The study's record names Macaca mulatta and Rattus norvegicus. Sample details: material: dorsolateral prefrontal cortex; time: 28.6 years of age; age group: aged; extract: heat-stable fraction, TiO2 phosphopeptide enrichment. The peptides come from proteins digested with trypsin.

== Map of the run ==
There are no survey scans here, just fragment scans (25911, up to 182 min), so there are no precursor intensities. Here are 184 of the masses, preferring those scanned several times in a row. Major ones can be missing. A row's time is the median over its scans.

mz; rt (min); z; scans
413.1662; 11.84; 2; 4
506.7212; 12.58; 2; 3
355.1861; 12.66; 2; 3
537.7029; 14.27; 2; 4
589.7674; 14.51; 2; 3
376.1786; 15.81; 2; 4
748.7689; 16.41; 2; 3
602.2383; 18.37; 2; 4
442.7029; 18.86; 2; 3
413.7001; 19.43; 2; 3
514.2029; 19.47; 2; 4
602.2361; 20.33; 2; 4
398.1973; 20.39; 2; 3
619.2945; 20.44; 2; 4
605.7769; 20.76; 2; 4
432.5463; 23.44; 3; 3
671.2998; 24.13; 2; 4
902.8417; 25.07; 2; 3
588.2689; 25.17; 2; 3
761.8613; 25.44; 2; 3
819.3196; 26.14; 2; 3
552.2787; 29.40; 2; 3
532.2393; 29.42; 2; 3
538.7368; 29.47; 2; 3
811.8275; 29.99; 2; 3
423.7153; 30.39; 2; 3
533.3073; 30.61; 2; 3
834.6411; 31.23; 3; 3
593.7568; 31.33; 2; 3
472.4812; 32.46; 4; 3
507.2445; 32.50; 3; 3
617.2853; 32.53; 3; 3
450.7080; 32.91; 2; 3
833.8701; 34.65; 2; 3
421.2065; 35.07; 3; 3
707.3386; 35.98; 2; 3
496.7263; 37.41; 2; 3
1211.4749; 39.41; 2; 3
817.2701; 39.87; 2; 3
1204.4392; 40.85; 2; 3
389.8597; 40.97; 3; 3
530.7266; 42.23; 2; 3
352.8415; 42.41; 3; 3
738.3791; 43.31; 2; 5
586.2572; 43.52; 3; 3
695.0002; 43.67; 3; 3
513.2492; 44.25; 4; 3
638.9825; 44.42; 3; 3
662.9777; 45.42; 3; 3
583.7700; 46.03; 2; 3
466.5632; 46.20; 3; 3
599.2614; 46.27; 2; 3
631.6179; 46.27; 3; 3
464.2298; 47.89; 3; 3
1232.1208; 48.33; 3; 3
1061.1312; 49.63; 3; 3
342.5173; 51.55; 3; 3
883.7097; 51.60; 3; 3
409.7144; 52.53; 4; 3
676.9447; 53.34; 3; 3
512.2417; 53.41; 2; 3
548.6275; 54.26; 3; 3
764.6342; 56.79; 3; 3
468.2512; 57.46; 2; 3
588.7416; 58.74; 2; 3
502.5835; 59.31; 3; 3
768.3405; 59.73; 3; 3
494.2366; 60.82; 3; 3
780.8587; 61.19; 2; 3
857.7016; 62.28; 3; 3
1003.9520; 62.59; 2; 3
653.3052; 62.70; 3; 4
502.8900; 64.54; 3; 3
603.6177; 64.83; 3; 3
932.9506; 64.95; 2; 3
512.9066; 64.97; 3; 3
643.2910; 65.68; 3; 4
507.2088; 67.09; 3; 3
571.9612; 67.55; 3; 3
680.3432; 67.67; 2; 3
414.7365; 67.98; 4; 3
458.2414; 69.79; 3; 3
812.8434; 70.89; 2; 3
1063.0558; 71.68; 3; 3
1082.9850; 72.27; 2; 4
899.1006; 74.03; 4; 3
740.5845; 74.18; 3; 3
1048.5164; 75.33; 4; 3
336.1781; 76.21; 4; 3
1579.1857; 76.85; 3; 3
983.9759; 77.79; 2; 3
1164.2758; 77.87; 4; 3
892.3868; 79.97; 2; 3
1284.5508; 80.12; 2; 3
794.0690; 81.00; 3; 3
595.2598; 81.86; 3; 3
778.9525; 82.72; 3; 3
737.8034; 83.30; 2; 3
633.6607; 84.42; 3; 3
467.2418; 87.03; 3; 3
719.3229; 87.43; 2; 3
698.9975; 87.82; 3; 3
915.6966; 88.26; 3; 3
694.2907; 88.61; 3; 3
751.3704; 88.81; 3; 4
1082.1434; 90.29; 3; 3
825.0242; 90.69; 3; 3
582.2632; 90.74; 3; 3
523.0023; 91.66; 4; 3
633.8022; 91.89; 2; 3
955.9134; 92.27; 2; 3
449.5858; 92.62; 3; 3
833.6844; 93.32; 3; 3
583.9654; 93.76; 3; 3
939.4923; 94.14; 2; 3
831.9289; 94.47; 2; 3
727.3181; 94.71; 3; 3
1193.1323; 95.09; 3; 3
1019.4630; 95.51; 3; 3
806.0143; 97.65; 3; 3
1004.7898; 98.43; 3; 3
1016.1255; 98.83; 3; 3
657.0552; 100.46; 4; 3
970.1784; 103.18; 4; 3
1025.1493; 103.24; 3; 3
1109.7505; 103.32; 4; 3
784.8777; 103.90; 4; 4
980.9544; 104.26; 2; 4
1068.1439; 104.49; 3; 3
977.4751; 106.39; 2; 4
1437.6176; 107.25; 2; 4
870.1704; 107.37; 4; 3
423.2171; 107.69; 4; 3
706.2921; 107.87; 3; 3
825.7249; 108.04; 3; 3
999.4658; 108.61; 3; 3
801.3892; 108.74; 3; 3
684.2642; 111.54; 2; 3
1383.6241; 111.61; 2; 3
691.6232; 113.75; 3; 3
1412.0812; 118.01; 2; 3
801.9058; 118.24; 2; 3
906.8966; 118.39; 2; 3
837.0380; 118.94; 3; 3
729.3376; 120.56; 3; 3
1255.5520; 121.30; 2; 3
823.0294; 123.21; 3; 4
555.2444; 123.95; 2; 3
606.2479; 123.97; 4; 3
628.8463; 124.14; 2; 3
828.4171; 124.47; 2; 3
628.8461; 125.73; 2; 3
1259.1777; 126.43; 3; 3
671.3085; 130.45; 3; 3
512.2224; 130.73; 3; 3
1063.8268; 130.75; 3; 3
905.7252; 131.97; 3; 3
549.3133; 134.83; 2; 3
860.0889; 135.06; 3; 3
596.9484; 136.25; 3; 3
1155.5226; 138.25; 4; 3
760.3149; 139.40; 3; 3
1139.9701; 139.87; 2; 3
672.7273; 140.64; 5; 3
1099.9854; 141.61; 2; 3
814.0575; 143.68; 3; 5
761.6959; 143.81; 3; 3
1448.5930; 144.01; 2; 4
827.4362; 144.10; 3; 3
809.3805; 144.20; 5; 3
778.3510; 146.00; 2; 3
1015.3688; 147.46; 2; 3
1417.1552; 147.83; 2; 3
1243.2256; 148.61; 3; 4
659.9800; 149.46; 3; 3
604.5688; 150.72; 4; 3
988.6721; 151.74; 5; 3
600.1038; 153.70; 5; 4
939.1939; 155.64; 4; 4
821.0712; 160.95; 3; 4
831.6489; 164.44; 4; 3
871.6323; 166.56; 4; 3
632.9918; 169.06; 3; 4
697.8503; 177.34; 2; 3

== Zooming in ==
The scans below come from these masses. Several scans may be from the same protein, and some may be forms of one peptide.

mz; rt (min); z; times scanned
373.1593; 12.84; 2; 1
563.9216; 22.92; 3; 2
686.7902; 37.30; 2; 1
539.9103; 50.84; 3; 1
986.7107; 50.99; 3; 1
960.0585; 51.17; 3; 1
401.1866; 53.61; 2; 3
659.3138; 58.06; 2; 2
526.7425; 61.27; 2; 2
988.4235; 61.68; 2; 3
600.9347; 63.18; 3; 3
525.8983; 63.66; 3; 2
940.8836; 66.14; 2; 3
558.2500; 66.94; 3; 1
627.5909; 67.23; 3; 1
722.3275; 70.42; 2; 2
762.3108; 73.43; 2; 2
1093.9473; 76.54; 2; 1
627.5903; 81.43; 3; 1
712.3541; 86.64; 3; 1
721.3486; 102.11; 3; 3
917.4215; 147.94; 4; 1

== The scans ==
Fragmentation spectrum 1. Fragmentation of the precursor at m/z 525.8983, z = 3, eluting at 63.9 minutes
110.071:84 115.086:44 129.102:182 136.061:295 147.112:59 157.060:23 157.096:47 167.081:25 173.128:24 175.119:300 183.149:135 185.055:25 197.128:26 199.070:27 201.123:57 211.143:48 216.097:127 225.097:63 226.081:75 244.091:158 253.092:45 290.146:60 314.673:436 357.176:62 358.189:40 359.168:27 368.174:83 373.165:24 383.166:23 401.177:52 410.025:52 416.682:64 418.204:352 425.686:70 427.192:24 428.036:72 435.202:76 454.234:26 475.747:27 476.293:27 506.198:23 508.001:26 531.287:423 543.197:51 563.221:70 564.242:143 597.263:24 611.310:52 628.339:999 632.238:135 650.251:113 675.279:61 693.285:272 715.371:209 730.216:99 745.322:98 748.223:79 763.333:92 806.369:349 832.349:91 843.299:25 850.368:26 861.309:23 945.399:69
Possible peptides:
#1 S[+79.9663]PSHDGSLSPLQDR	85%
#2 SPS[+79.9663]HDGSLSPLQDR	10%
Explained peaks (best match): 110.071: immonium H, 167.081: b2-H3PO4, 173.128: internal SL-CO, 175.119: y1, 183.149: internal PL-CO, 201.123: internal SL, 211.143: internal PL, 216.097: internal QD-CO, 225.097: internal SH, 244.091: internal QD, 253.092: internal HD, 290.146: y2, 314.673: y5^2, 357.176: internal LQD, 358.189: y6^2, 401.177: y3-NH3, 418.204: y3, 425.686: b9-H3PO4^2, 506.198: b5-H3PO4, 531.287: y4, 563.221: b6-H3PO4, 611.310: y5-NH3, 628.339: y5, 650.251: b7-H3PO4, 715.371: y6, 730.216: b7-H2O, 748.223: b7, 763.333: b8-H3PO4, 843.299: b8-H2O, 850.368: b9-H3PO4, 861.309: b8

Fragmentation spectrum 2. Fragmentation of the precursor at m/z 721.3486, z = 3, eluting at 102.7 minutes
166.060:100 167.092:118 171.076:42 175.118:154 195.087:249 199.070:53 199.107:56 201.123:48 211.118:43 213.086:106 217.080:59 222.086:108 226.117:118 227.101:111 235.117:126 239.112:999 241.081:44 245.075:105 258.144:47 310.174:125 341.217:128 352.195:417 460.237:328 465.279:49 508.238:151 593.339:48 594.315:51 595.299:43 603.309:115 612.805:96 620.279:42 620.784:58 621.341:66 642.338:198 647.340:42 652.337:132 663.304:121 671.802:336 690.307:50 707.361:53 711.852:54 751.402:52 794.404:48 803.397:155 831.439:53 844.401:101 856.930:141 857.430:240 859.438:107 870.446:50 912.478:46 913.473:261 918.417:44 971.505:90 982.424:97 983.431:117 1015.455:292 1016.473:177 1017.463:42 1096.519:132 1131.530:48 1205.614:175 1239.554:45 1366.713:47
Possible peptides:
#1 THILEQHPHTLDLS[+79.9663]PSEK	98%
Explained peaks: 211.118: a2, 239.112: b2, 258.144: y2-H2O, 352.195: b3, 460.237: y4, 465.279: b4, 594.315: b5, 603.309: y11-H3PO4^2, 642.338: y6-H3PO4, 711.852: b12^2, 831.439: a7, 856.930: y15-H3PO4^2, 857.430: y15-H3PO4^2 13C, 859.438: b7, 870.446: y8-H3PO4, 913.473: y16-H3PO4^2, 971.505: y9-H3PO4, 1205.614: y11-H3PO4

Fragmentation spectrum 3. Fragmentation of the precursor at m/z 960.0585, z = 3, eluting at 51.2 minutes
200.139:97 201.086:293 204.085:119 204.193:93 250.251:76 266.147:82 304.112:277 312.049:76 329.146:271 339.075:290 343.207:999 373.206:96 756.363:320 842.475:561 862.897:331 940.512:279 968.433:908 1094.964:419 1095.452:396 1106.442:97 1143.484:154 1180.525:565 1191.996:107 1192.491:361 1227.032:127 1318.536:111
Possible peptides:
#1 AEQPS[+79.9663]PPNSDSGQDAHPDPDSNPDPAR	90%
Explained peaks: 201.086: b2, 329.146: b3, 343.207: y3, 756.363: y7, 968.433: y9, 1094.964: y21^2, 1143.484: y22^2, 1180.525: y11

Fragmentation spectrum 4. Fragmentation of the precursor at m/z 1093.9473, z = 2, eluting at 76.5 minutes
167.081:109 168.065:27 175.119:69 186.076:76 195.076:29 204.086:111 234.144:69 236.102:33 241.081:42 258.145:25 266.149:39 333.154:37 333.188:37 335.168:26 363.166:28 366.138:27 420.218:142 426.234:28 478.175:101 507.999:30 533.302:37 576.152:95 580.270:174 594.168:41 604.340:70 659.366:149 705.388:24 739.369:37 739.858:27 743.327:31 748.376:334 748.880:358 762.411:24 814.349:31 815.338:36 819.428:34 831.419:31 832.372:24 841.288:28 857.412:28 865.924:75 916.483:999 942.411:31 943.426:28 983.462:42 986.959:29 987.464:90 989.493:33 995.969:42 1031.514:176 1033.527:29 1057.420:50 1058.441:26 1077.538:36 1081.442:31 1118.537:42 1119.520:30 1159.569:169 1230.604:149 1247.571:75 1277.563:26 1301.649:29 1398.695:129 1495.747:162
Possible peptides:
#1 EMS[+79.9663]PS[+79.9663]PPAAQDPGGTALSSAR	99%
Explained peaks: 175.119: y1, 266.149: internal PPA, 333.188: y3, 420.218: y4, 533.302: y5, 580.270: internal PPAAQD, 594.168: b5-H3PO4, 604.340: y6, 705.388: y7, 739.369: y16-H2O^2, 739.858: y16-NH3^2, 748.376: y16^2, 748.880: y16^2 13C, 762.411: y8, 819.428: y9, 831.419: y18-H3PO4^2, 916.483: y10, 1031.514: y11, 1159.569: y12, 1230.604: y13, 1301.649: y14, 1398.695: y15, 1495.747: y16

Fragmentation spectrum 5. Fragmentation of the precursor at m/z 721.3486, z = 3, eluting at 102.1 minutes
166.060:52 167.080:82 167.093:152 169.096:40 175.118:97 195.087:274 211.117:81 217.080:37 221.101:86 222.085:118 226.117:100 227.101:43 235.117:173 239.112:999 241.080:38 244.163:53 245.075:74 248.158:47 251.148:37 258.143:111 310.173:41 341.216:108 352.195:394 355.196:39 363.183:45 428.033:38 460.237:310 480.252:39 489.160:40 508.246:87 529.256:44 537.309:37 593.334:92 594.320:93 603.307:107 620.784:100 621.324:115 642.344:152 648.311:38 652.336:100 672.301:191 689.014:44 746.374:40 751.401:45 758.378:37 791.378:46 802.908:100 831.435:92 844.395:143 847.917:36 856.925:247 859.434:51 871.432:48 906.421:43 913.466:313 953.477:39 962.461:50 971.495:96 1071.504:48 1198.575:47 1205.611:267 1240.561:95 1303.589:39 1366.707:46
The same precursor as scan 2. Recurring here: that scan's b2, b3, b5, b7 and y4.
Possible peptides:
#1 THILEQHPHTLDLS[+79.9663]PSEK	99%
Explained peaks: 211.117: a2, 217.080: internal SE, 221.101: b2-H2O, 235.117: internal HP, 239.112: b2, 251.148: internal HI, 258.143: y2-H2O, 352.195: b3, 363.183: y3, 460.237: y4, 508.246: internal LEQH, 529.256: y5-H3PO4, 594.320: b5, 603.307: y11-H3PO4^2, 642.344: y6-H3PO4, 802.908: b14-H3PO4^2, 856.925: y15-H3PO4^2, 859.434: b7, 913.466: y16-H3PO4^2, 962.461: y16^2, 971.495: y9-H3PO4, 1205.611: y11-H3PO4, 1303.589: y11

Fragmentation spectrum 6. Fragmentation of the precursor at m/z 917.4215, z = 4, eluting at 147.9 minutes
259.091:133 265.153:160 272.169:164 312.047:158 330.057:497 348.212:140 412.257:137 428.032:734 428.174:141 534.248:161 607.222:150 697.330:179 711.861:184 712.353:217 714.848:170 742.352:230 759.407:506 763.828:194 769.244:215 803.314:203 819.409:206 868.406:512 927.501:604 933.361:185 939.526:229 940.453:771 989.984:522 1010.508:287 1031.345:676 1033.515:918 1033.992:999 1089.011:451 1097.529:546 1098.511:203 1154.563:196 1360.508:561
Possible peptides:
#1 RGS[+79.9663]DASDFDISEIQSVC[+57.0215]SDVETVPQTHRPTPR	55%
#2 RGSDAS[+79.9663]DFDISEIQSVC[+57.0215]SDVETVPQTHRPTPR	30%
Explained peaks (best match): 272.169: y2, 607.222: b11-H2O^2, 759.407: y13^2, 769.244: b7, 933.361: b9-H3PO4, 940.453: y16^2, 989.984: y17^2, 1031.345: b9, 1033.515: y18^2, 1089.011: y19-NH3^2, 1097.529: y19^2, 1360.508: b12

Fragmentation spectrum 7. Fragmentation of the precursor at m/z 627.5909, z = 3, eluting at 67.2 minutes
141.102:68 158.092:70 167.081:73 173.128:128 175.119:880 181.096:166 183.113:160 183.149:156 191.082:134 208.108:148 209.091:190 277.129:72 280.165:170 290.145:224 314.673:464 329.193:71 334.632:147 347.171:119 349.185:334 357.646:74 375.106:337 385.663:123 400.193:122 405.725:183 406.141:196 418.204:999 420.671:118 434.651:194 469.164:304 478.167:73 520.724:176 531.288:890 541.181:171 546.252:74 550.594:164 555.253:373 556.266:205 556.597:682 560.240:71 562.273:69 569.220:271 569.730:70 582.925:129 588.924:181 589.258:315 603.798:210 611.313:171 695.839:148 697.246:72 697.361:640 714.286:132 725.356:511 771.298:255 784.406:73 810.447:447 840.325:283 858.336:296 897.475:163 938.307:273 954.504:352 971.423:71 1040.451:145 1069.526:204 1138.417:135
Relative to scan 1, the neutral mass is about 305.08 Da heavier. Shared peaks include scan 1's y1, y2, y3, y4 and y5^2.
Possible peptides:
#1 QPS[+79.9663]PSHDGSLS[+79.9663]PLQDR	98%
Explained peaks: 158.092: y1-NH3, 175.119: y1, 208.108: b2-H2O, 209.091: b2-NH3, 290.145: y2, 314.673: y5^2, 349.185: y6-H3PO4^2, 375.106: b3-H2O, 400.193: y3-H2O, 405.725: y7-H3PO4^2, 406.141: b7-H2O^2, 418.204: y3, 434.651: b8-H2O^2, 478.167: b9-H2O^2, 531.288: y4, 603.798: y11-H3PO4^2, 611.313: y5-NH3, 695.839: y13-H3PO4^2, 697.361: y6-H3PO4, 810.447: y7-H3PO4, 897.475: y8-H3PO4, 954.504: y9-H3PO4, 1069.526: y10-H3PO4

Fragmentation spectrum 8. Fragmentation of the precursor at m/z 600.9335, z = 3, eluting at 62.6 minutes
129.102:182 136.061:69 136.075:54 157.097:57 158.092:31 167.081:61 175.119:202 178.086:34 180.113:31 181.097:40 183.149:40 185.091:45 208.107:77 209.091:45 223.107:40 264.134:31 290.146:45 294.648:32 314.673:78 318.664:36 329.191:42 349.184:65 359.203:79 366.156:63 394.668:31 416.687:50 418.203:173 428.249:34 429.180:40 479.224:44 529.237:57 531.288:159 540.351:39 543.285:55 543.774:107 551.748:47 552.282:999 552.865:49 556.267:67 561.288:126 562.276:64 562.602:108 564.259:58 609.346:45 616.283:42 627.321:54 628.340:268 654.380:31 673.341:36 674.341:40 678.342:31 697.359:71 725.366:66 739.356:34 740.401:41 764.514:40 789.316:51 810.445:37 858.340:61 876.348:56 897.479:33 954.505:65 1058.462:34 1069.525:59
Against scan 7, this peptide measures about 79.97 Da lighter. Shared peaks include that scan's y1, y2, y3, y4 and y5^2.
Possible peptides:
#1 QPSPSHDGSLS[+79.9663]PLQDR	99%
Explained peaks: 158.092: y1-NH3, 175.119: y1, 208.107: b2-H2O, 209.091: b2-NH3, 290.146: y2, 314.673: y5^2, 349.184: y6-H3PO4^2, 366.156: b7-H2O^2, 394.668: b8-H2O^2, 418.203: y3, 479.224: b5-H2O, 531.288: y4, 616.283: b6-H2O, 628.340: y5, 697.359: y6-H3PO4, 739.356: y14-H3PO4^2, 789.316: b8-NH3, 810.445: y7-H3PO4, 876.348: b9-NH3, 897.479: y8-H3PO4, 954.505: y9-H3PO4, 1069.525: y10-H3PO4

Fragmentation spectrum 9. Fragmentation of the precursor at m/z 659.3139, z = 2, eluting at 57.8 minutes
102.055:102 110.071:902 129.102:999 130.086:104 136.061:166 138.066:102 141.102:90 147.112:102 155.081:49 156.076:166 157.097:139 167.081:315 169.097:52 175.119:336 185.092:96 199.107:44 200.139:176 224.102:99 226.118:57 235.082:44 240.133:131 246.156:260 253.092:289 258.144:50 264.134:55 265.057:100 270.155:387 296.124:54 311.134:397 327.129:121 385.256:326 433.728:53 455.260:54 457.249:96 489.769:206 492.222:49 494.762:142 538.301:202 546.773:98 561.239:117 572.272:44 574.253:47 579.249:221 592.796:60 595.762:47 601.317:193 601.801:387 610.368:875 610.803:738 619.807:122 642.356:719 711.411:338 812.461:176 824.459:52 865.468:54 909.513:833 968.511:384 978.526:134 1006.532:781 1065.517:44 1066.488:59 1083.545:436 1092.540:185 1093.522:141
Possible peptides:
#1 SGPS[+79.9663]PTTPQPLR	99%
Explained peaks: 175.119: y1, 224.102: b3-H2O, 311.134: b4-H3PO4, 385.256: y3, 455.260: y8^2, 489.769: y9-H3PO4^2, 538.301: y10-H3PO4^2, 610.368: y5, 711.411: y6, 812.461: y7, 909.513: y8

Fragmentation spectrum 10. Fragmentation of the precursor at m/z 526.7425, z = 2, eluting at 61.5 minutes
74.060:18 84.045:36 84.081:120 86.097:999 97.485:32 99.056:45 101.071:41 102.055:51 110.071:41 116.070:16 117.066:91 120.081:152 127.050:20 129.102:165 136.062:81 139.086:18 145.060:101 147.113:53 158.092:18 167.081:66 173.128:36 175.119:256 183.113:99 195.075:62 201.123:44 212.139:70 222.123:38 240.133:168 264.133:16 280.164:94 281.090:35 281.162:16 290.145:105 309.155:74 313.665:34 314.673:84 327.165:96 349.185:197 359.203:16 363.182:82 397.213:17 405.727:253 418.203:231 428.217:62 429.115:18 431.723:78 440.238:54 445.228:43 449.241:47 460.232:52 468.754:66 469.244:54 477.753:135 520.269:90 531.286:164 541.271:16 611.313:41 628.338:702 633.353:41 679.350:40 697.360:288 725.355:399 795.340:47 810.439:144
Relative to scan 1, this peptide measures about 523.20 Da lighter. The peaks in common include scan 1's y1, y2, y3, y4, y5 and y5^2.
Possible peptides:
#1 GSLS[+79.9663]PLQDR	99%
Explained peaks: 84.045: immonium Q-NH3, 86.097: immonium L/I, 101.071: immonium Q, 117.066: a2, 127.050: b2-H2O, 145.060: b2, 158.092: y1-NH3, 173.128: internal SL-CO, 175.119: y1, 183.113: internal SL-H2O, 201.123: internal SL, 240.133: b3-H2O, 281.090: internal LS[+79.9663], 290.145: y2, 314.673: y5^2, 327.165: b4-H3PO4, 349.185: y6-H3PO4^2, 405.727: y7-H3PO4^2, 418.203: y3, 449.241: y8-H3PO4^2, 477.753: p-H3PO4^2, 531.286: y4, 611.313: y5-NH3, 628.338: y5, 697.360: y6-H3PO4, 795.340: y6, 810.439: y7-H3PO4

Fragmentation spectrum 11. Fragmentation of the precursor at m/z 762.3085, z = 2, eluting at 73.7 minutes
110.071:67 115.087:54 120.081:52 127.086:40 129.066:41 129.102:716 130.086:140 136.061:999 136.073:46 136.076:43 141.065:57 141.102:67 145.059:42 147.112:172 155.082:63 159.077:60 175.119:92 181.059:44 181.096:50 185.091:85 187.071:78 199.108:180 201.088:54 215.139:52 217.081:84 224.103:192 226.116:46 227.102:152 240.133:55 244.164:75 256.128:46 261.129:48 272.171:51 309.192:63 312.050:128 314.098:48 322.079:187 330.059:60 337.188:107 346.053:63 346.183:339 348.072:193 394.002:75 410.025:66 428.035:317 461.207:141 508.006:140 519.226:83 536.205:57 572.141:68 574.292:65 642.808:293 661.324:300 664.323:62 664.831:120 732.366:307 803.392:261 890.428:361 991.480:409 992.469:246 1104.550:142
Possible peptides:
#1 T[+79.9663]AS[+79.9663]LTSAASIDGNR	99%
Explained peaks: 155.082: b2-H3PO4, 175.119: y1, 322.079: b3-H3PO4, 346.183: y3, 461.207: y4, 536.205: b5-H3PO4, 574.292: y5, 661.324: y6, 732.366: y7, 803.392: y8, 890.428: y9, 991.480: y10, 1104.550: y11

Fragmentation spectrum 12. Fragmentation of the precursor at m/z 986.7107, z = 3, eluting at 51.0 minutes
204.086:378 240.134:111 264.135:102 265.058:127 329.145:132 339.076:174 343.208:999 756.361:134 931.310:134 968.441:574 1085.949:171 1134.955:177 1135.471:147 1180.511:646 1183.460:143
Possible peptides:
#1 AEQPS[+79.9663]PPNS[+79.9663]DSGQDAHPDPDSNPDPAR	45%
#2 AEQPS[+79.9663]PPNSDS[+79.9663]GQDAHPDPDSNPDPAR	45%
Explained peaks (best match): 265.058: internal PS[+79.9663], 329.145: b3, 343.208: y3, 756.361: y7, 968.441: y9, 1085.949: y21-H3PO4^2, 1180.511: y11, 1183.460: y22^2

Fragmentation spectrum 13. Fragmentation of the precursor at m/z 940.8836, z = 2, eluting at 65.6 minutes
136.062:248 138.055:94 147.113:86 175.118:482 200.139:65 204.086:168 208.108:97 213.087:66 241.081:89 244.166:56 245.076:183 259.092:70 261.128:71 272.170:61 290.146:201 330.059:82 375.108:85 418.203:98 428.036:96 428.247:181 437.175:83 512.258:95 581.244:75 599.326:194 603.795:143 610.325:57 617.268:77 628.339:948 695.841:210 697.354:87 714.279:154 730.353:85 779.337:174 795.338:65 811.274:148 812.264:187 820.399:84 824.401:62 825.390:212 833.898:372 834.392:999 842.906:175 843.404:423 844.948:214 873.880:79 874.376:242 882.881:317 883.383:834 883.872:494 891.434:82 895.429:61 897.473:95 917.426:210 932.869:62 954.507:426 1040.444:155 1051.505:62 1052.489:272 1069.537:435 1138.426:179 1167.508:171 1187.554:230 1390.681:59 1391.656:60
The same neutral mass as scan 7, at another charge, but 2 min earlier. Recurring here: that scan's y1, y2 and y3.
Possible peptides:
#1 QPS[+79.9663]PSHDGSLS[+79.9663]PLQDR	98%
Explained peaks: 175.118: y1, 208.108: b2-H2O, 290.146: y2, 375.108: b3-H2O, 418.203: y3, 437.175: internal PSHD, 603.795: y11-H3PO4^2, 610.325: y5-H2O, 628.339: y5, 695.841: y13-H3PO4^2, 697.354: y6-H3PO4, 779.337: y14-H3PO4^2, 795.338: y6, 811.274: b7-H2O, 812.264: b7-NH3, 897.473: y8-H3PO4, 954.507: y9-H3PO4, 1052.489: y9, 1069.537: y10-H3PO4, 1167.508: y10, 1390.681: y13-H3PO4

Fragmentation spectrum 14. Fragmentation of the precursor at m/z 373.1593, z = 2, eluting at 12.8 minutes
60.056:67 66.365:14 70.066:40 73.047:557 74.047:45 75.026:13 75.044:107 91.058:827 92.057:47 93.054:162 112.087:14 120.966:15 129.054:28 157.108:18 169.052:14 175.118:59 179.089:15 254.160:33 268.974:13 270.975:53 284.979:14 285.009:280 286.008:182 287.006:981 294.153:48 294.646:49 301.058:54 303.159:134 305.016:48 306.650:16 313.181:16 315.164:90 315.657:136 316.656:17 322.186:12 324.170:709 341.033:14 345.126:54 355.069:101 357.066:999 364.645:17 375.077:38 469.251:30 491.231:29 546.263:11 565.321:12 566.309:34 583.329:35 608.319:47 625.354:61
Possible peptides:
#1 [-17.0265]-QEGSGER	60%
#2 anything else	40%
Explained peaks: 112.087: immonium R-NH3, 157.108: y1-H2O, 175.118: y1, 364.645: p-NH3^2

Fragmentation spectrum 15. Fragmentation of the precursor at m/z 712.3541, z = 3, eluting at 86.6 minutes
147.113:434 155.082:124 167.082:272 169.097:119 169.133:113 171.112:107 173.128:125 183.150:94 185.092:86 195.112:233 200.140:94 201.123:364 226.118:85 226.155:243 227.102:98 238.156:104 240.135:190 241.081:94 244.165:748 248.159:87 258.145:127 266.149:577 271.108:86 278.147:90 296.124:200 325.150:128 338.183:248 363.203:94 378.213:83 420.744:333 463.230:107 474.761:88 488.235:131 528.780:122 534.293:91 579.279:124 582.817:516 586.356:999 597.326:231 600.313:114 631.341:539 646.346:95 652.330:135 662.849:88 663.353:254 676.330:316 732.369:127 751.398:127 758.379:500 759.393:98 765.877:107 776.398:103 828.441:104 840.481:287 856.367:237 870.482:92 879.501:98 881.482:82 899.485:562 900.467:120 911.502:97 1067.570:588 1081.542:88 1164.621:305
Possible peptides:
#1 GTS[+79.9663]PVGPPTPPPAPTDPQLTK	60%
#2 GTSPVGPPT[+79.9663]PPPAPTDPQLTK	20%
#3 GT[+79.9663]SPVGPPTPPPAPTDPQLTK	10%
Explained peaks (best match): 147.113: y1, 248.159: y2, 266.149: internal PPA, 325.150: b4-H3PO4, 363.203: internal PPPA, 534.293: y10^2, 579.279: internal PPAPTD, 582.817: y11^2, 586.356: y5, 631.341: y12^2, 652.330: internal PTDPQL, 776.398: b9-H3PO4, 856.367: b9-H2O, 881.482: y8-H2O, 899.485: y8, 1067.570: y10, 1164.621: y11

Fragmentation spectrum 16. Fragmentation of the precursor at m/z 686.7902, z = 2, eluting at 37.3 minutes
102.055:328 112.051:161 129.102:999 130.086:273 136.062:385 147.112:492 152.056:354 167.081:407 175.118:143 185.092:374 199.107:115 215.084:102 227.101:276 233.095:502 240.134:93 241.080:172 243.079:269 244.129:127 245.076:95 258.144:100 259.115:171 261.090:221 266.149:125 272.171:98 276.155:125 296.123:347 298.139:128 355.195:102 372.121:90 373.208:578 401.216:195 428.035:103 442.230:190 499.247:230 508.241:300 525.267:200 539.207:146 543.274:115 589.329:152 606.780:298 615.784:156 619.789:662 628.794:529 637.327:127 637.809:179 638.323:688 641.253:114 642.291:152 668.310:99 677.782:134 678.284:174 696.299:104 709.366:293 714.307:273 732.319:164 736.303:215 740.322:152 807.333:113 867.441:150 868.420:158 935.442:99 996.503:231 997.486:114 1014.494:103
Possible peptides:
#1 EMEDKVTS[+79.9663]PEK	95%
Explained peaks: 102.055: a1, 129.102: y1-H2O, 130.086: y1-NH3, 147.112: y1, 233.095: a2, 243.079: b2-H2O, 258.144: y2-H2O, 261.090: b2, 276.155: y2, 355.195: y3-H2O, 372.121: b3-H2O, 373.208: y3, 442.230: y4-H3PO4, 543.274: y5-H3PO4, 641.253: y5, 677.782: p-H2O^2, 678.284: p-H2O^2 13C, 714.307: b6-H2O, 732.319: b6, 740.322: y6, 868.420: y7

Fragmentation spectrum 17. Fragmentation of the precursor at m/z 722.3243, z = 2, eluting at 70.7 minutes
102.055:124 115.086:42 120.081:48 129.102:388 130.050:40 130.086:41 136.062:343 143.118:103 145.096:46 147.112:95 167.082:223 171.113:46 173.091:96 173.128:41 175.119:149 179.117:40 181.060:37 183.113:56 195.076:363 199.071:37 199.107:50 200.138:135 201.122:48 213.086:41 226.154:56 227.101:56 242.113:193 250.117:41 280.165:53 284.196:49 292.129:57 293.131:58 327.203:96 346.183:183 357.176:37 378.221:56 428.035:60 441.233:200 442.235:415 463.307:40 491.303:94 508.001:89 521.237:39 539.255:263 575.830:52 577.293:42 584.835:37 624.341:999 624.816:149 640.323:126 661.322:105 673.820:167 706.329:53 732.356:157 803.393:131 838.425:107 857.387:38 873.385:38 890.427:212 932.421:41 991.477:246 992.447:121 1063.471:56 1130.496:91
Against scan 11, this peptide measures about 79.97 Da lighter. The peaks in common include that scan's y1, y3, y6, y7, y8, y9 and y10.
Possible peptides:
#1 TAS[+79.9663]LTSAASIDGNR	98%
Explained peaks: 145.096: a2, 173.091: b2, 175.119: y1, 242.113: b3-H3PO4, 346.183: y3, 661.322: y6, 732.356: y7, 803.393: y8, 890.427: y9, 991.477: y10

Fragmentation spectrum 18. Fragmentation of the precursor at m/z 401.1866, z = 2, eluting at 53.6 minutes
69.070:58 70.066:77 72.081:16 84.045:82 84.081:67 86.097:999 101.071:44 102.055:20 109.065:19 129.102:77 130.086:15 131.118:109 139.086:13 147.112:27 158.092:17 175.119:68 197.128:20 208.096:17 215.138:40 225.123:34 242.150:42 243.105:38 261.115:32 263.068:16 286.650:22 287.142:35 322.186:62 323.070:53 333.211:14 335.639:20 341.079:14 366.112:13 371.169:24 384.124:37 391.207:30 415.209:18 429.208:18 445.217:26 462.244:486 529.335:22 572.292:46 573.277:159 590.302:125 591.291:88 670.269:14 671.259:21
Possible peptides:
#1 AGLAS[+79.9663]FR	98%
Explained peaks: 86.097: immonium L/I, 101.071: a2, 158.092: y1-NH3, 175.119: y1, 242.150: b3, 322.186: y2, 391.207: y3-H3PO4, 462.244: y4-H3PO4

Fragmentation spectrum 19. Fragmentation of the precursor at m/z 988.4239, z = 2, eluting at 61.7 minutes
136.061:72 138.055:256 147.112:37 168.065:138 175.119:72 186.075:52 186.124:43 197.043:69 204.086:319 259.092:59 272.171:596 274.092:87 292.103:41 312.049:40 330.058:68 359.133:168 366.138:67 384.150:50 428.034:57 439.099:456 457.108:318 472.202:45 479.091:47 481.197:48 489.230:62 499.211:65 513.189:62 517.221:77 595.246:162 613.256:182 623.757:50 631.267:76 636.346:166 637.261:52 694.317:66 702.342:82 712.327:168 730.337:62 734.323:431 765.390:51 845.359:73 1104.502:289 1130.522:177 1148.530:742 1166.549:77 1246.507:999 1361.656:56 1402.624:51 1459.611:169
Possible peptides:
#1 SSEGGVGGVPGGGDEPPTS[+79.9663]PR	85%
#2 anything else	15%
Explained peaks: 175.119: y1, 272.171: y2, 384.150: internal PGGGD, 489.230: a6, 499.211: b6-H2O, 513.189: internal PGGGDE, 517.221: b6, 613.256: b8-H2O, 623.757: y12^2, 631.267: b8, 636.346: y6-H3PO4, 637.261: y5, 702.342: a9, 712.327: b9-H2O, 730.337: b9, 734.323: y6, 765.390: y7-H3PO4, 845.359: y7-H2O, 1148.530: y12-H3PO4, 1246.507: y12, 1361.656: y15-H3PO4, 1459.611: y15

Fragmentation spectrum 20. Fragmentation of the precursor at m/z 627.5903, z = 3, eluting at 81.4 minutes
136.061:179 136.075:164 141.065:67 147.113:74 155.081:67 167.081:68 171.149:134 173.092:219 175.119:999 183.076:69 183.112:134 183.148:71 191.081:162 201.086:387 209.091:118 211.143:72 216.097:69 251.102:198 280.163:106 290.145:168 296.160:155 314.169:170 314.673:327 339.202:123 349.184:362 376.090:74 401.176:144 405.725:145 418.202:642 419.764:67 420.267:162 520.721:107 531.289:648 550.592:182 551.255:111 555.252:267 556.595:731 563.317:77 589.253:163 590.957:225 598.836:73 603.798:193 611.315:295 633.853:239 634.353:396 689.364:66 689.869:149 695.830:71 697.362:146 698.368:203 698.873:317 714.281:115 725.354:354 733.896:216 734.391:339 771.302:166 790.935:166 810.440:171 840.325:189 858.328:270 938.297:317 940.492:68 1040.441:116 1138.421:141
The same precursor as scan 7, but 14 min later. The peaks in common include scan 7's y1, y2, y3, y4 and y5^2.
Possible peptides:
#1 QPS[+79.9663]PSHDGSLS[+79.9663]PLQDR	98%
Explained peaks: 175.119: y1, 209.091: b2-NH3, 290.145: y2, 314.673: y5^2, 339.202: internal PLQ, 349.184: y6-H3PO4^2, 376.090: b3-NH3, 401.176: y3-NH3, 405.725: y7-H3PO4^2, 418.202: y3, 531.289: y4, 603.798: y11-H3PO4^2, 611.315: y5-NH3, 695.830: y13-H3PO4^2, 697.362: y6-H3PO4, 810.440: y7-H3PO4

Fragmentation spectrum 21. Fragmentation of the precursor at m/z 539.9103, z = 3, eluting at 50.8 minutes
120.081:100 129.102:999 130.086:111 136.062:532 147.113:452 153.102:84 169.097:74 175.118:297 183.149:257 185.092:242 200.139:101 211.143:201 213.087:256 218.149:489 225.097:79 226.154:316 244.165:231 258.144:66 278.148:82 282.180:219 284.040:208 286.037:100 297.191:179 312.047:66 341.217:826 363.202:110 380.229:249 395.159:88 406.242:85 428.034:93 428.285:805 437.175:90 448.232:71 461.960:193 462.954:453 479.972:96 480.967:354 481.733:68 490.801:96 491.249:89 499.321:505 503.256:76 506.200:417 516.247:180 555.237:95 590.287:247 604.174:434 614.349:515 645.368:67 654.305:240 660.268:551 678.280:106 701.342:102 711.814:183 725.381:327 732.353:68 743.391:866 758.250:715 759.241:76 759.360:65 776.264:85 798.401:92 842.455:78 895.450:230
Possible peptides:
#1 ETSHS[+79.9663]PGVEDAPIAK	60%
#2 ETS[+79.9663]HSPGVEDAPIAK	20%
#3 ET[+79.9663]SHSPGVEDAPIAK	15%
Explained peaks (best match): 129.102: y1-H2O, 130.086: y1-NH3, 147.113: y1, 200.139: y2-H2O, 213.087: b2-H2O, 218.149: y2, 282.180: internal API, 428.285: y4, 437.175: b4-H2O, 499.321: y5, 604.174: b5-H2O, 614.349: y6, 678.280: b7-H3PO4, 725.381: y7-H2O, 743.391: y7, 758.250: b7-H2O, 776.264: b7, 842.455: y8

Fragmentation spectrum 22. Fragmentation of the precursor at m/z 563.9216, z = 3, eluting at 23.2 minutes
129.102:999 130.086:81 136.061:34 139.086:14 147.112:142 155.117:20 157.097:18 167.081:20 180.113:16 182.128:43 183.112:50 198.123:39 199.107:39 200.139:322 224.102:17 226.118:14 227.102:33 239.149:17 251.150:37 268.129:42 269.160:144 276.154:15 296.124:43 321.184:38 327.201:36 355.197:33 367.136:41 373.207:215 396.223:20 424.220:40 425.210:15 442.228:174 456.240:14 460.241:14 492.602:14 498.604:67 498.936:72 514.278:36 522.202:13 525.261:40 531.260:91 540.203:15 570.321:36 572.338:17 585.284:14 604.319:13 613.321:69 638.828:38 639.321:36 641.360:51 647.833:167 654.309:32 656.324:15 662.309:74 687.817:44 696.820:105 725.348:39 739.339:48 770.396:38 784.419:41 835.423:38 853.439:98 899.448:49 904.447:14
Possible peptides:
#1 KAS[+79.9663]GQQDRPSGGEHR	45%
#2 anything else	55%
Explained peaks: 182.128: b2-H2O, 183.112: b2-NH3, 200.139: b2, 269.160: b3-H3PO4, 367.136: b3, 531.260: p-H3PO4^3, 662.309: y12^2, 696.820: y13-H3PO4^2, 739.339: y7, 853.439: b8-H3PO4

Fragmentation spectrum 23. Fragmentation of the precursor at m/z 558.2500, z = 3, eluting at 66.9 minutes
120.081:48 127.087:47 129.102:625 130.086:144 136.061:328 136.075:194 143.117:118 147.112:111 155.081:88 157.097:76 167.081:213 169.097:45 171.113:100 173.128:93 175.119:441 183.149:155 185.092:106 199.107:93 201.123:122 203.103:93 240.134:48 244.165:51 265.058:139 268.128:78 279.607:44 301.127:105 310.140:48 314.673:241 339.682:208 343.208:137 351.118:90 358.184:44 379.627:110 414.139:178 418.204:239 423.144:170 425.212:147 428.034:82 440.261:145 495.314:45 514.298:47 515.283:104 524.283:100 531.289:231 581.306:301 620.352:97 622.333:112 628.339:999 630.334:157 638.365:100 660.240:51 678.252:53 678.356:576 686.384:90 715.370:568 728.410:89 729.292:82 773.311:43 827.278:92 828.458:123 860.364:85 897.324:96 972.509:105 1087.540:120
Relative to scan 1, this peptide measures about 97.06 Da heavier. Shared peaks include that scan's y1, y3, y4, y5, y5^2 and y6.
Possible peptides:
#1 PS[+79.9663]PSHDGSLSPLQDR	85%
#2 PSPS[+79.9663]HDGSLSPLQDR	10%
Explained peaks (best match): 157.097: internal PS-CO, 167.081: b2-H3PO4, 173.128: internal SL-CO, 175.119: y1, 185.092: internal PS, 201.123: internal SL, 265.058: b2, 314.673: y5^2, 351.118: b6^2, 379.627: b7^2, 414.139: b8-H2O^2, 418.204: y3, 423.144: b8^2, 531.289: y4, 628.339: y5, 715.370: y6, 827.278: b8-H2O, 828.458: y7, 972.509: y9, 1087.540: y10

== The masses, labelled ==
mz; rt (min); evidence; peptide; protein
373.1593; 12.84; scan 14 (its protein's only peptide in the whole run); [-17.0265]-QEGSGER (uncertain); Calr4, if the peptide is right (rests on one peptide)
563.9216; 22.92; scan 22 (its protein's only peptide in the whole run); KAS[+79.9663]GQQDRPSGGEHR (only a guess); Capn10, if the peptide is right (rests on one peptide)
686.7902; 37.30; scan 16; EMEDKVTS[+79.9663]PEK; Arpp19
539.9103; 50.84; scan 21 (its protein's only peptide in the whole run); ETSHS[+79.9663]PGVEDAPIAK (site uncertain); LIM zinc-binding domain-containing protein (G7N6Y9) (rests on one peptide)
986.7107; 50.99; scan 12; AEQPS[+79.9663]PPNS[+79.9663]DSGQDAHPDPDSNPDPAR (site uncertain); SPINDOC
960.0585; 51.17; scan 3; AEQPS[+79.9663]PPNSDSGQDAHPDPDSNPDPAR; SPINDOC
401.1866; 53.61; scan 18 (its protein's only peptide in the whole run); AGLAS[+79.9663]FR; Hypothetical LOC287353 (Predicted) (A6HEX2) (rests on one peptide)
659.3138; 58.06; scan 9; SGPS[+79.9663]PTTPQPLR; FHA domain-containing protein (G7MWJ0)
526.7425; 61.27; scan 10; GSLS[+79.9663]PLQDR; PPP1R14A
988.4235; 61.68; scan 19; SSEGGVGGVPGGGDEPPTS[+79.9663]PR; IRS2
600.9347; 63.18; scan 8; QPSPSHDGSLS[+79.9663]PLQDR; PPP1R14A
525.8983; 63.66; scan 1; S[+79.9663]PSHDGSLSPLQDR (site uncertain); PPP1R14A
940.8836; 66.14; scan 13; QPS[+79.9663]PSHDGSLS[+79.9663]PLQDR; PPP1R14A
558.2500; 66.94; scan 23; PS[+79.9663]PSHDGSLSPLQDR (site uncertain); PPP1R14A
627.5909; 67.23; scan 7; QPS[+79.9663]PSHDGSLS[+79.9663]PLQDR; PPP1R14A
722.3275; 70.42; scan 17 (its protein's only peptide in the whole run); TAS[+79.9663]LTSAASIDGNR; NDRG2 (rests on one peptide)
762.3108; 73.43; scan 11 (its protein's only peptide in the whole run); T[+79.9663]AS[+79.9663]LTSAASIDGNR; NDRG2 (rests on one peptide)
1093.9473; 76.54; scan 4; EMS[+79.9663]PS[+79.9663]PPAAQDPGGTALSSAR; FHA domain-containing protein (G7MWJ0)
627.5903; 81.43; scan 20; QPS[+79.9663]PSHDGSLS[+79.9663]PLQDR; PPP1R14A
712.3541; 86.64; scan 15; GTS[+79.9663]PVGPPTPPPAPTDPQLTK (site uncertain); FHA domain-containing protein (G7MWJ0)
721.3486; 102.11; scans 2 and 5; THILEQHPHTLDLS[+79.9663]PSEK; SPINDOC
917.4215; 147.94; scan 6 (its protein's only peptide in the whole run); RGS[+79.9663]DASDFDISEIQSVC[+57.0215]SDVETVPQTHRPTPR (site uncertain); DST (rests on one peptide)

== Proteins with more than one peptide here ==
- Scans 1, 7, 8, 10, 13, 20 and 23: 4 peptides of Protein phosphatase 1 regulatory subunit 14 (PPP1R14A, F6XFX8). These scans cover residues 126-141 of its 147 residues.
- Scans 2, 3, 5 and 12: 2 peptides of Spindlin interactor and repressor of chromatin binding (SPINDOC, H9Z5H3). These scans cover residues 108-125 and 144-170 of its 381 residues.
- Scans 4, 9 and 15: 3 peptides of FHA domain-containing protein (EGK_18602, G7MWJ0). These scans cover residues 535-555, 970-981 and 985-1005 of its 1590 residues.